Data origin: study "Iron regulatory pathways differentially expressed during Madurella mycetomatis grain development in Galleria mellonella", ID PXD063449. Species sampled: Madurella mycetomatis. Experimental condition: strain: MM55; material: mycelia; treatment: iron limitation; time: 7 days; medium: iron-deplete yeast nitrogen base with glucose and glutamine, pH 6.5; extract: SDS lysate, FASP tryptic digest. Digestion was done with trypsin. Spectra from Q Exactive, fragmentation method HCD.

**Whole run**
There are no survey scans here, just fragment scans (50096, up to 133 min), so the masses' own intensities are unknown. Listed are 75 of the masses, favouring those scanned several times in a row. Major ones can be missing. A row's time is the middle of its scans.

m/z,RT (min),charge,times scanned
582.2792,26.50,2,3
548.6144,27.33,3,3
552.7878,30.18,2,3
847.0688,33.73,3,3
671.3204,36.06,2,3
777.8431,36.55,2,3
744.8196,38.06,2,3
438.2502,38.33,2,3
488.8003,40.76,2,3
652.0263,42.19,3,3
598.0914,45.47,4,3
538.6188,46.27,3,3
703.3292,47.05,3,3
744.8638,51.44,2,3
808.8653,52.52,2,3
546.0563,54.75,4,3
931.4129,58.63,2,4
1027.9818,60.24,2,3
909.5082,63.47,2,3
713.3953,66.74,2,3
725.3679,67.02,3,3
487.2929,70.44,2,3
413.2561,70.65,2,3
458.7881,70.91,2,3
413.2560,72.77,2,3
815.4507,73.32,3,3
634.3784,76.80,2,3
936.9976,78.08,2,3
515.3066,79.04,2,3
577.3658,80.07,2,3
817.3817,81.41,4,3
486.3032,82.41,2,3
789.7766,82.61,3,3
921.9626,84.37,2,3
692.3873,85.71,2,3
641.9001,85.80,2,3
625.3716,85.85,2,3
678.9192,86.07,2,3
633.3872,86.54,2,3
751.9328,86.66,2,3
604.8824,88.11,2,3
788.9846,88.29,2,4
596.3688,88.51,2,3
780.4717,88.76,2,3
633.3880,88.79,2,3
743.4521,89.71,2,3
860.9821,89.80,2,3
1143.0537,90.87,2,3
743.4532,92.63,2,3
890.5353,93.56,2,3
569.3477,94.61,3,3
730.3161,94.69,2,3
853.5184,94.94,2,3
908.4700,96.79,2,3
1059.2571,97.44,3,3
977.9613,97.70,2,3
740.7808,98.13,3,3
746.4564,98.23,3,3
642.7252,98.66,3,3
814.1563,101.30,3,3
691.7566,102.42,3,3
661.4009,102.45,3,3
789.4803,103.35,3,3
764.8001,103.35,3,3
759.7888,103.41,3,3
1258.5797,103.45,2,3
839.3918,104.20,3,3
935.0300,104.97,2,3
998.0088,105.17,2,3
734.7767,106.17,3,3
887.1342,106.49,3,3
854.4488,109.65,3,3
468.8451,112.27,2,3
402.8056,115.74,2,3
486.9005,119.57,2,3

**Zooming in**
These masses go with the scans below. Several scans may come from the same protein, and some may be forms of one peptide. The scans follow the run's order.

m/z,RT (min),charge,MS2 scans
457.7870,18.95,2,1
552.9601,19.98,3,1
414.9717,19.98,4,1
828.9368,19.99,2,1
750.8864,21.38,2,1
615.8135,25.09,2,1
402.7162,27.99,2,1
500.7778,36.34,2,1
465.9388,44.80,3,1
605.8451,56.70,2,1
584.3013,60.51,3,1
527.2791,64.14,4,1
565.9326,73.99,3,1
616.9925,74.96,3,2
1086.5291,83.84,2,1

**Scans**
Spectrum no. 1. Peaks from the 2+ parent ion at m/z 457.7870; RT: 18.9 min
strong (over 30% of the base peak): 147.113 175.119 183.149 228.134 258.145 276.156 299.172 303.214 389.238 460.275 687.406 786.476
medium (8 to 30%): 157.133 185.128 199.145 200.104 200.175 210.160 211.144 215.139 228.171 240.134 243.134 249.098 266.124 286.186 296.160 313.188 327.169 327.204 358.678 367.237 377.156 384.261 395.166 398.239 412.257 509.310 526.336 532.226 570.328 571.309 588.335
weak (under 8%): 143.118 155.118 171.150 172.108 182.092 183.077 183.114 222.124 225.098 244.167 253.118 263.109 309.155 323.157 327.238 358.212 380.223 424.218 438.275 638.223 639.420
Possible identities:
- KVVQALEK	almost certain, 99%
Peak annotations: y1 +K 147.113 | y2 +E 276.156 | y3 +L 389.238 | y4 +A 460.275 | y5 +Q 588.335 | y6 +V 687.406 | y7 +V 786.476 | b2 +KV 228.171 | b3 +V 327.238 | b5 +QA 526.336 | b6 +L 639.420 | y2-H2O 258.145 | y5-H2O 570.328 | y5-NH3 571.309 | b2-H2O 210.160 | b2-NH3 211.144 | b4-NH3 438.275 | b5-NH3 509.310 | a2 200.175 | int AL-CO 157.133 | int VV-CO 171.150 | int QA-CO 172.108 | int AL 185.128 | int VV 199.145 | int QA 200.104 | int LE-CO 215.139 | int VQ 228.134 | int LE 243.134 | int VQA 299.172 | int QAL 313.188 | int VVQ 327.204 | int VVQA 398.239 | int VQAL 412.257

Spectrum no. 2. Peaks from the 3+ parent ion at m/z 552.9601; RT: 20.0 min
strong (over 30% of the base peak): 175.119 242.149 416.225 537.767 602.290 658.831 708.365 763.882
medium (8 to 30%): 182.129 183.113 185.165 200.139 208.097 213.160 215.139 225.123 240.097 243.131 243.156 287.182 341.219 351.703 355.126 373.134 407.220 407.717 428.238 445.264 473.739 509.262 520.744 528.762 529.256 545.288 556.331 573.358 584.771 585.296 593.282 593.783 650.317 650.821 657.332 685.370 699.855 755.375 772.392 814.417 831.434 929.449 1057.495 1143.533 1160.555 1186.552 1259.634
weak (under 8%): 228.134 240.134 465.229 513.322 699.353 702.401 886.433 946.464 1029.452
Possible identities:
- IQVLEQDEEKGGRR	almost certain, 99%
Peak annotations: y1 +R 175.119 | y4 +GGR 445.264 | y5 +K 573.358 | y5++ 287.182 | y6 +E 702.401 | y6++ 351.703 | y7 +E 831.434 | y7++ 416.225 | y8 +D 946.464 | y8++ 473.739 | y9++ +Q 537.767 | y10++ +E 602.290 | y11++ +L 658.831 | y12++ +V 708.365 | y13++ +Q 772.392 | b2 +IQ 242.149 | b3 +V 341.219 | y4-NH3 428.238 | y5-NH3 556.331 | y6-NH3 685.370 | y7-NH3 814.417 | y7-H2O++ 407.220 | y7-NH3++ 407.717 | y8-NH3 929.449 | y8-NH3++ 465.229 | y9-NH3 1057.495 | y9-H2O++ 528.762 | y9-NH3++ 529.256 | y10-NH3 1186.552 | y10-H2O++ 593.282 | y11-NH3++ 650.317 | y12-H2O++ 699.353 | y12-NH3++ 699.855 | y13-NH3++ 763.882 | b2-NH3 225.123 | int VL-CO 185.165 | int QV-CO 200.139 | int VL 213.160 | int LE-CO 215.139 | int QV 228.134 | int LE 243.131 | int EQD-H2O 355.126 | int EQD 373.134 | y10-H2O++ isotope 593.783 | y11-NH3++ isotope 650.821

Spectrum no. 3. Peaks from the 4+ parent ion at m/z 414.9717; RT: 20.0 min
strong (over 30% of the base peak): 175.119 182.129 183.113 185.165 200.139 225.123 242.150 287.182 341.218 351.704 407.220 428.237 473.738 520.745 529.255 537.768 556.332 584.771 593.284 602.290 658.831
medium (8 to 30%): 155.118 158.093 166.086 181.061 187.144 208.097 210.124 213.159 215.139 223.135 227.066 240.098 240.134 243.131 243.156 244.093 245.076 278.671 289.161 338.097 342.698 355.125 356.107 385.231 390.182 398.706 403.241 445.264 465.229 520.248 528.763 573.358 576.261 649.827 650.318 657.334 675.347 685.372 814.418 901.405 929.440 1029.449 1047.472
The same neutral mass as scan 2, in a different charge state and at about the same time. The peaks in common include that scan's y4, y5, y5++, y6++, y8++, y9++, y10++ and y11++.
Possible identities:
- IQVLEQDEEKGGRR	almost certain, 99%
Peak annotations: y1 +R 175.119 | y4 +GGR 445.264 | y4++ 223.135 | y5 +K 573.358 | y5++ 287.182 | y6++ +E 351.704 | y8++ +DE 473.738 | y9++ +Q 537.768 | y10++ +E 602.290 | y11++ +L 658.831 | b2 +IQ 242.150 | b3 +V 341.218 | y1-NH3 158.093 | y4-NH3 428.237 | y5-NH3 556.332 | y5-NH3++ 278.671 | y6-NH3 685.372 | y6-H2O++ 342.698 | y7-NH3 814.418 | y7-H2O++ 407.220 | y8-NH3 929.440 | y8-NH3++ 465.229 | y9-H2O++ 528.763 | y9-NH3++ 529.255 | y10-H2O++ 593.284 | y11-H2O++ 649.827 | y11-NH3++ 650.318 | b2-NH3 225.123 | int VL-CO 185.165 | int VL 213.159 | int DE-H2O 227.066 | int QD 244.093 | int DE 245.076

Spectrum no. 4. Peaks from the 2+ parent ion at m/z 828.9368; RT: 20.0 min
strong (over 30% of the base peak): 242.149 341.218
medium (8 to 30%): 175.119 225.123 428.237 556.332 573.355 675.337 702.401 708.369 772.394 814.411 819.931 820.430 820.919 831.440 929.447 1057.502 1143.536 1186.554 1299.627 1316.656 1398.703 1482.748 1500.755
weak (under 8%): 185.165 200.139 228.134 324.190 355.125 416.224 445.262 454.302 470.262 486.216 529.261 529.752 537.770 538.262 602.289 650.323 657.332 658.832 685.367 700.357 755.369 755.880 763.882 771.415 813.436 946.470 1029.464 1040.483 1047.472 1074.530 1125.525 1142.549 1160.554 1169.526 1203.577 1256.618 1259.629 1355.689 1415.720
The same neutral mass as scan 2, at another charge and at about the same time. Recurring here: scan 2's y7, y7++, y8, y9++, y10++, y11++, y12++ and y13++.
Possible identities:
- IQVLEQDEEKGGRR	almost certain, 99%
Peak annotations: y1 +R 175.119 | y4 +GGR 445.262 | y5 +K 573.355 | y6 +E 702.401 | y7 +E 831.440 | y7++ 416.224 | y8 +D 946.470 | y9 +Q 1074.530 | y9++ 537.770 | y10 +E 1203.577 | y10++ 602.289 | y11 +L 1316.656 | y11++ 658.832 | y12 +V 1415.720 | y12++ 708.369 | y13++ +Q 772.394 | b2 +IQ 242.149 | b3 +V 341.218 | b4 +L 454.302 | b13 1482.748 | y4-NH3 428.237 | y5-NH3 556.332 | y6-NH3 685.367 | y7-H2O 813.436 | y7-NH3 814.411 | y8-NH3 929.447 | y9-NH3 1057.502 | y10-NH3 1186.554 | y11-NH3 1299.627 | y11-NH3++ 650.323 | y12-NH3 1398.703 | y13-NH3++ 763.882 | b2-NH3 225.123 | b3-NH3 324.190 | parent-H2O++ 819.931 | parent-NH3++ 820.430 | int QV-CO 200.139 | int QV 228.134 | int QVLE 470.262 | int LEQD 486.216

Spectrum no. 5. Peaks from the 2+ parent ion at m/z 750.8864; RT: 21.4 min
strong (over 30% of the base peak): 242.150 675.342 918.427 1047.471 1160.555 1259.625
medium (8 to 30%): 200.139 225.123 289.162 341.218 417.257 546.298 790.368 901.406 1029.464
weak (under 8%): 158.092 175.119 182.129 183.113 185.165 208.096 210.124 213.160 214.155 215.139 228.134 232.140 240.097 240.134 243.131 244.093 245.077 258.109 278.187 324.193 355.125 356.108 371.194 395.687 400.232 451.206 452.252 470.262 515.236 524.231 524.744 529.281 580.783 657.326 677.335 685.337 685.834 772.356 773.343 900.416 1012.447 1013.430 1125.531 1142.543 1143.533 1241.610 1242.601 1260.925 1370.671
Against scan 3, the neutral mass is about 156.10 Da lighter. The peaks in common include scan 3's b2, b3 and y1. Moved by the same mass, divided by the ion's charge: that scan's y4 to 289.162 (y3 here), y5 to 417.257 (y4 here), y8++ to 395.687 (y7++ here), y11++ to 580.783 (y10++ here).
Possible identities:
- IQVLEQDEEKGGR	almost certain, 99%
Peak annotations: y1 +R 175.119 | y2 +G 232.140 | y3 +G 289.162 | y4 +K 417.257 | y5 +E 546.298 | y6 +E 675.342 | y7 +D 790.368 | y7++ 395.687 | y8 +Q 918.427 | y9 +E 1047.471 | y10 +L 1160.555 | y10++ 580.783 | y11 +V 1259.625 | b2 +IQ 242.150 | b3 +V 341.218 | y1-NH3 158.092 | y4-NH3 400.232 | y6-H2O 657.326 | y7-H2O 772.356 | y7-NH3 773.343 | y8-H2O 900.416 | y8-NH3 901.406 | y8-NH3++ 451.206 | y9-H2O 1029.464 | y9-H2O++ 515.236 | y10-H2O 1142.543 | y10-NH3 1143.533 | y11-H2O 1241.610 | y11-NH3 1242.601 | y12-H2O++ 685.337 | y12-NH3++ 685.834 | b2-NH3 225.123 | b3-NH3 324.193 | a2 214.155 | int VL-CO 185.165 | int QV-CO 200.139 | int VL 213.160 | int QV 228.134 | int EQ-H2O 240.097 | int QD 244.093 | int DE 245.077 | int EQ 258.109 | int LEQ 371.194 | int QVLE 470.262

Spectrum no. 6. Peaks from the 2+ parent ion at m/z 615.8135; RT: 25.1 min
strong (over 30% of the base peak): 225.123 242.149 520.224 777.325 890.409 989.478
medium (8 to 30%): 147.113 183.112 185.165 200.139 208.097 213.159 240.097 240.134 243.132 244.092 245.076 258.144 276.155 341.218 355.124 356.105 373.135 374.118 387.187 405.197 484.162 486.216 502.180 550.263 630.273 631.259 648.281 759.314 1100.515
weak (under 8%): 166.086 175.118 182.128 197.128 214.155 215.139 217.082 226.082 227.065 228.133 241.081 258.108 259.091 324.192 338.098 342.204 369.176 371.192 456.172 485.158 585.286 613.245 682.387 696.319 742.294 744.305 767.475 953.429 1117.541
Against scan 5, the neutral mass is about 270.15 Da lighter. Recurring here: scan 5's b2 and b3. Moved by the same mass: that scan's y4 to 147.113 (y1 here), y5 to 276.155 (y2 here), y6 to 405.197 (y3 here), y7 to 520.224 (y4 here), y8 to 648.281 (y5 here).
Possible identities:
- IQVLEQDEEK	almost certain, 99%
Peak annotations: y1 +K 147.113 | y2 +E 276.155 | y3 +E 405.197 | y4 +D 520.224 | y5 +Q 648.281 | y6 +E 777.325 | y7 +L 890.409 | y8 +V 989.478 | y9 +Q 1117.541 | b2 +IQ 242.149 | b3 +V 341.218 | y2-H2O 258.144 | y3-H2O 387.187 | y5-H2O 630.273 | y5-NH3 631.259 | y6-H2O 759.314 | y9-NH3 1100.515 | y9-H2O++ 550.263 | b2-NH3 225.123 | b3-NH3 324.192 | a2 214.155 | int VL-CO 185.165 | int QV-CO 200.139 | int VL 213.159 | int LE-CO 215.139 | int DE-CO 217.082 | int DE-H2O 227.065 | int QV 228.133 | int EQ-H2O 240.097 | int EE-H2O 241.081 | int LE 243.132 | int QD 244.092 | int DE 245.076 | int EQ 258.108 | int EE 259.091 | int VLE 342.204 | int EQD-H2O 355.124 | int LEQ 371.192 | int EQD 373.135 | int DEE 374.118 | int LEQD 486.216 | int EQDE 502.180

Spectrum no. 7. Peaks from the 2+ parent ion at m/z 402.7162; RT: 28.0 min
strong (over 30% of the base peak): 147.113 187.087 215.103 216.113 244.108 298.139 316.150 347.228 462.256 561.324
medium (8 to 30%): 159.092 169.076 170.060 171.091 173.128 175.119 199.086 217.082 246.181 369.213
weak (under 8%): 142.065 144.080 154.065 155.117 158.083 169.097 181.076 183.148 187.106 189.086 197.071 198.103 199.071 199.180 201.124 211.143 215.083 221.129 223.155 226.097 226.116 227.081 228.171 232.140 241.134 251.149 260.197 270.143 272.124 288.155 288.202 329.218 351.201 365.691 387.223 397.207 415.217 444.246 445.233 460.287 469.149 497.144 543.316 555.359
Possible identities:
- GWVDTVK	almost certain, 99%
Peak annotations: y1 +K 147.113 | y2 +V 246.181 | y3 +T 347.228 | y4 +D 462.256 | y5 +V 561.324 | b2 +GW 244.108 | y2-H2O 228.171 | y3-H2O 329.218 | y4-H2O 444.246 | y4-NH3 445.233 | y5-H2O 543.316 | y6-NH3++ 365.691 | b2-H2O 226.097 | a2 216.113 | int TV-CO 173.128 | int VD-CO 187.106 | int DT-CO 189.086 | int DT-H2O 199.071 | int TV 201.124 | int VD 215.103 | int DT 217.082 | int VDT-H2O 298.139 | int VDT 316.150 | int VDTV 415.217 | imm(W) 159.092

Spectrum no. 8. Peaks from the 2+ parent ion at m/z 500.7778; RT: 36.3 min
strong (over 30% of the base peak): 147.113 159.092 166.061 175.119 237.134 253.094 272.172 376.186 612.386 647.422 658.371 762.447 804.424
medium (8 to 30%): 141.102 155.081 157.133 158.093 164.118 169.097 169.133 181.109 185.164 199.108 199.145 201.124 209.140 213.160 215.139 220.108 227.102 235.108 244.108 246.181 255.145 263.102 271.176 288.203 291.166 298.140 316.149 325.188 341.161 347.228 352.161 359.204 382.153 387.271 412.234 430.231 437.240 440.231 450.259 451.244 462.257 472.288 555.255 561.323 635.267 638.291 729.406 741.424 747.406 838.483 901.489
Relative to scan 7, the neutral mass is about 196.12 Da heavier. Shared peaks include that scan's y1, y2, y3, y4 and y5. Shifted by that mass: that scan's b2 to 440.231 (b4 here).
Possible identities:
- VPGWVDTVK	almost certain, 99%
Peak annotations: y1 +K 147.113 | y2 +V 246.181 | y3 +T 347.228 | y4 +D 462.257 | y5 +V 561.323 | y6 +W 747.406 | y7 +G 804.424 | y8 +P 901.489 | y8++ 451.244 | b4 440.231 | a2 169.133 | a4 412.234 | int VDT-H2O 298.140 | int VDT 316.149 | int PGW 341.161 | int PGWVD 555.255 | imm(W) 159.092

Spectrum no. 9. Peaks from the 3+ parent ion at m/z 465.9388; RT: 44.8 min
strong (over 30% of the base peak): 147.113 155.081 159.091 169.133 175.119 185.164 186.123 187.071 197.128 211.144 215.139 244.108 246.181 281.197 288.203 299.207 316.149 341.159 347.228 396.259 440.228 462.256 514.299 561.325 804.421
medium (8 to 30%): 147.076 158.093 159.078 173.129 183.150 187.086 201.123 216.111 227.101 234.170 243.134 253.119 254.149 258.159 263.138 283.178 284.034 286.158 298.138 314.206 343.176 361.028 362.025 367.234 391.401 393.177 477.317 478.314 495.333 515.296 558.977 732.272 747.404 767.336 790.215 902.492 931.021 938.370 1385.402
Compared with scan 8, this peptide measures about 395.25 Da heavier. The peaks in common include that scan's y1, y2, y3, y4, y5, y6 and y7.
Possible identities:
- GKLPVPGWVDTVK	almost certain, 99%
Peak annotations: y1 +K 147.113 | y2 +V 246.181 | y3 +T 347.228 | y4 +D 462.256 | y5 +V 561.325 | y6 +W 747.404 | y7 +G 804.421 | b2 +GK 186.123 | b3 +L 299.207 | b4 +P 396.259 | b5 +V 495.333 | b3-H2O 281.197 | b5-H2O 477.317 | int VPG 254.149 | int VDT-H2O 298.138 | int VDT 316.149 | int PGW 341.159 | int GWV 343.176 | int VPGW 440.228 | imm(W) 159.091

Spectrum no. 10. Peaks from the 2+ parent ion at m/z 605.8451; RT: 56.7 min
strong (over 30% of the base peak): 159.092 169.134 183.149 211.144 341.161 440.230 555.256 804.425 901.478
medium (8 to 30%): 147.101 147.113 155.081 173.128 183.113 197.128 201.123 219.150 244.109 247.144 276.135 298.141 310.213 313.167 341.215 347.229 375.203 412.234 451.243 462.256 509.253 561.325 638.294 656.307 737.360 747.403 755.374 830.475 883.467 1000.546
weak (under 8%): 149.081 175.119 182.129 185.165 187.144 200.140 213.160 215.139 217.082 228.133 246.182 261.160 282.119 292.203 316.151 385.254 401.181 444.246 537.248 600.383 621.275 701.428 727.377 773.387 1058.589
Compared with scan 9, the neutral mass is about 185.12 Da lighter. Shared peaks include scan 9's y1, y2, y3, y4, y5, y6 and y7. Shifted by that mass: that scan's b4 to 211.144 (b2 here), b5 to 310.213 (b3 here).
Possible identities:
- LPVPGWVDTVK	almost certain, 99%
Peak annotations: y1 +K 147.113 | y2 +V 246.182 | y3 +T 347.229 | y4 +D 462.256 | y5 +V 561.325 | y6 +W 747.403 | y7 +G 804.425 | y8 +P 901.478 | y8++ 451.243 | y9 +V 1000.546 | b2 +LP 211.144 | b3 +V 310.213 | y4-H2O 444.246 | y8-H2O 883.467 | b3-H2O 292.203 | a2 183.149 | int PG 155.081 | int PV-CO 169.134 | int TV-CO 173.128 | int TV-H2O 183.113 | int PV 197.128 | int TV 201.123 | int DT 217.082 | int GW 244.109 | int VDT-H2O 298.141 | int VDT 316.151 | int PGW 341.161 | int WVD 401.181 | int VPGW 440.230 | int PGWVD 555.256 | int PGWVDT 656.307 | imm(W) 159.092

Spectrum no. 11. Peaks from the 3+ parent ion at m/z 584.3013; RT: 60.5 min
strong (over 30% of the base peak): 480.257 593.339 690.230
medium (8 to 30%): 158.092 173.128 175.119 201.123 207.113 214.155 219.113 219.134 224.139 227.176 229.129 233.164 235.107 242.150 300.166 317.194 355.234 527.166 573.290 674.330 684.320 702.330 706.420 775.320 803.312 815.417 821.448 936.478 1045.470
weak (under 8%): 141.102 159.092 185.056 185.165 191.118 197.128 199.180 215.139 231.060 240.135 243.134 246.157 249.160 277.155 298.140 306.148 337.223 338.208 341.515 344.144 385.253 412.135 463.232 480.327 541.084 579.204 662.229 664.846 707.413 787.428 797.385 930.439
Possible identities:
- KLSEDEIDDLLYAAR	almost certain, 99%
Peak annotations: y1 +R 175.119 | y2 +A 246.157 | y3 +A 317.194 | y4 +Y 480.257 | y5 +L 593.339 | y6 +L 706.420 | y7 +D 821.448 | y8 +D 936.478 | b5 573.290 | b6 +E 702.330 | b7 +I 815.417 | b8 +D 930.439 | b9 +D 1045.470 | y1-NH3 158.092 | y2-NH3 229.129 | y3-NH3 300.166 | y4-NH3 463.232 | b6-H2O 684.320 | int LS-CO 173.128 | int LL-CO 199.180 | int LS 201.123 | int YA-CO 207.113 | int EI-CO 215.139 | int LL 227.176 | int DD 231.060 | int YA 235.107 | int EI 243.134 | int LY-CO 249.160 | int LY 277.155 | int IDD 344.144

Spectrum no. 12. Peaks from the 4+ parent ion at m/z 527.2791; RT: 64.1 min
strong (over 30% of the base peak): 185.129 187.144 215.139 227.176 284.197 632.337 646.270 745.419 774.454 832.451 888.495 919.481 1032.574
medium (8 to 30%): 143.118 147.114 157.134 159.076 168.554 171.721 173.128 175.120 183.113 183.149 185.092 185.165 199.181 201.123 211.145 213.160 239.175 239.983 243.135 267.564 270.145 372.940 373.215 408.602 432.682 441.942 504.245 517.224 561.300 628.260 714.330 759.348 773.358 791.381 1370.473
Possible identities:
- TGDKDELTTLLSSLAEREK	almost certain, 99%
Peak annotations: y1 +K 147.114 | y4 +ERE 561.300 | y5 +A 632.337 | y6 +L 745.419 | y6++ 373.215 | y7 +S 832.451 | y8 +S 919.481 | y9 +L 1032.574 | b2 +TG 159.076 | b5 +DKD 517.224 | b6 +E 646.270 | b7 +L 759.348 | b6-H2O 628.260 | int LA-CO 157.134 | int LS-CO 173.128 | int LS-H2O 183.113 | int LA 185.129 | int LT-CO 187.144 | int LL-CO 199.181 | int LS 201.123 | int LT 215.139 | int LL 227.176 | int EL 243.135

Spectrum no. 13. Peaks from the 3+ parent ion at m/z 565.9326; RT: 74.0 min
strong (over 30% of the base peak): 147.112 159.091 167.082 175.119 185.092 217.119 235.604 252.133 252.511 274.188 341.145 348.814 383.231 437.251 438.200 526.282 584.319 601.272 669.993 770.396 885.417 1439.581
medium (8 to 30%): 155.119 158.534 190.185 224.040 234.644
Possible identities:
- EMPPQDIDWFYVR	almost certain, 99%
Peak annotations: y1 +R 175.119 | y2 +V 274.188 | y3 +Y 437.251 | y4 +F 584.319 | y5 +W 770.396 | y6 +D 885.417 | int PQD 341.145 | int PPQD 438.200 | imm(W) 159.091

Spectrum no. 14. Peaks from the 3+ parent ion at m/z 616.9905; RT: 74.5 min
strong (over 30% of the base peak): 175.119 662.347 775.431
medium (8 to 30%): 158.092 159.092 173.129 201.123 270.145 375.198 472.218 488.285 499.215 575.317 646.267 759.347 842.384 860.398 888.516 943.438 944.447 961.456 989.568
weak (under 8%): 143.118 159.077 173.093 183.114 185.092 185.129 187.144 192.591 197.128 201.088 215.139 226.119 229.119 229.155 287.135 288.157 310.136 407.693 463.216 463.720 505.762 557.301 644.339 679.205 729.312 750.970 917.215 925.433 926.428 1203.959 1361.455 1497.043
Relative to scan 12, this peptide measures about 257.14 Da lighter. Shared peaks include that scan's b2, b6 and b7. Moved by the same mass: scan 12's y5 to 375.198 (y3 here), y6 to 488.285 (y4 here), y7 to 575.317 (y5 here), y8 to 662.347 (y6 here), y9 to 775.431 (y7 here).
Possible identities:
- TGDKDELTTLLSSLAER	almost certain, 99%
Peak annotations: y1 +R 175.119 | y3 +AE 375.198 | y4 +L 488.285 | y5 +S 575.317 | y5++ 288.157 | y6 +S 662.347 | y7 +L 775.431 | y8 +L 888.516 | y9 +T 989.568 | b2 +TG 159.077 | b6 646.267 | b7 +L 759.347 | b8 +T 860.398 | b9 +T 961.456 | y1-NH3 158.092 | y2-NH3 287.135 | y5-H2O 557.301 | y6-H2O 644.339 | b5-H2O 499.215 | b8-H2O 842.384 | b9-H2O 943.438 | b9-H2O++ 472.218 | int AE-CO 173.093 | int LS-CO 173.129 | int LS-H2O 183.114 | int LA 185.129 | int LT-CO 187.144 | int LT-H2O 197.128 | int AE 201.088 | int LS 201.123 | int LT 215.139

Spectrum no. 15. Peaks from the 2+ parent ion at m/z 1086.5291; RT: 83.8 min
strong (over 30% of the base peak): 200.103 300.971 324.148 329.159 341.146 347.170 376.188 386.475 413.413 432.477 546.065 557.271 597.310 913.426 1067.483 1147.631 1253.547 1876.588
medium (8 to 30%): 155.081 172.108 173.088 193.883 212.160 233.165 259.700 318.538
Possible identities:
- QAFLDAPNEFGNTGLHWAAL	about even, 60%
- other	about even, 40%
Peak annotations: y5 597.310 | b2 +QA 200.103 | b3 +F 347.170 | b3-H2O 329.159 | b5-H2O 557.271 | a2 172.108 | int PNE 341.146 | int FLD 376.188

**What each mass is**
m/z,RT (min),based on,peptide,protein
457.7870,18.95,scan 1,KVVQALEK,40S ribosomal protein S19 (A0A175VTZ4)
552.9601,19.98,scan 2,IQVLEQDEEKGGRR,40S ribosomal protein S19 (A0A175VTZ4)
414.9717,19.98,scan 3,IQVLEQDEEKGGRR,40S ribosomal protein S19 (A0A175VTZ4)
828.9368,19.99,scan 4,IQVLEQDEEKGGRR,40S ribosomal protein S19 (A0A175VTZ4)
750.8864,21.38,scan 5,IQVLEQDEEKGGR,40S ribosomal protein S19 (A0A175VTZ4)
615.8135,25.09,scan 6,IQVLEQDEEK,40S ribosomal protein S19 (A0A175VTZ4)
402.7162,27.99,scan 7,GWVDTVK,40S ribosomal protein S19 (A0A175VTZ4)
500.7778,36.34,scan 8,VPGWVDTVK,40S ribosomal protein S19 (A0A175VTZ4)
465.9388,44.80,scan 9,GKLPVPGWVDTVK,40S ribosomal protein S19 (A0A175VTZ4)
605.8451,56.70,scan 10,LPVPGWVDTVK,40S ribosomal protein S19 (A0A175VTZ4)
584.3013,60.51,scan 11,KLSEDEIDDLLYAAR,Ankyrin repeat-containing protein YAR1 (A0A175W402)
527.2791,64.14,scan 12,TGDKDELTTLLSSLAEREK,Ankyrin repeat-containing protein YAR1 (A0A175W402)
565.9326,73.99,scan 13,EMPPQDIDWFYVR,40S ribosomal protein S19 (A0A175VTZ4)
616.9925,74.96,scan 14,TGDKDELTTLLSSLAER,Ankyrin repeat-containing protein YAR1 (A0A175W402)
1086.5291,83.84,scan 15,QAFLDAPNEFGNTGLHWAAL (uncertain),"Ankyrin repeat-containing protein YAR1 (A0A175W402), if the peptide is right"

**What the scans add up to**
- Scans 1, 2, 3, 4, 5, 6, 7, 8, 9, 10 and 13: 9 peptides of 40S ribosomal protein S19 (MMYC01_208147, A0A175VTZ4). These scans cover residues 27-39, 45-57 and 103-124 of its 152 residues.
- Scans 11, 12 and 14: 3 peptides of Ankyrin repeat-containing protein YAR1 (MMYC01_204882, A0A175W402). These scans cover residues 4-37 of its 201 residues. Scan 15 may belong here too.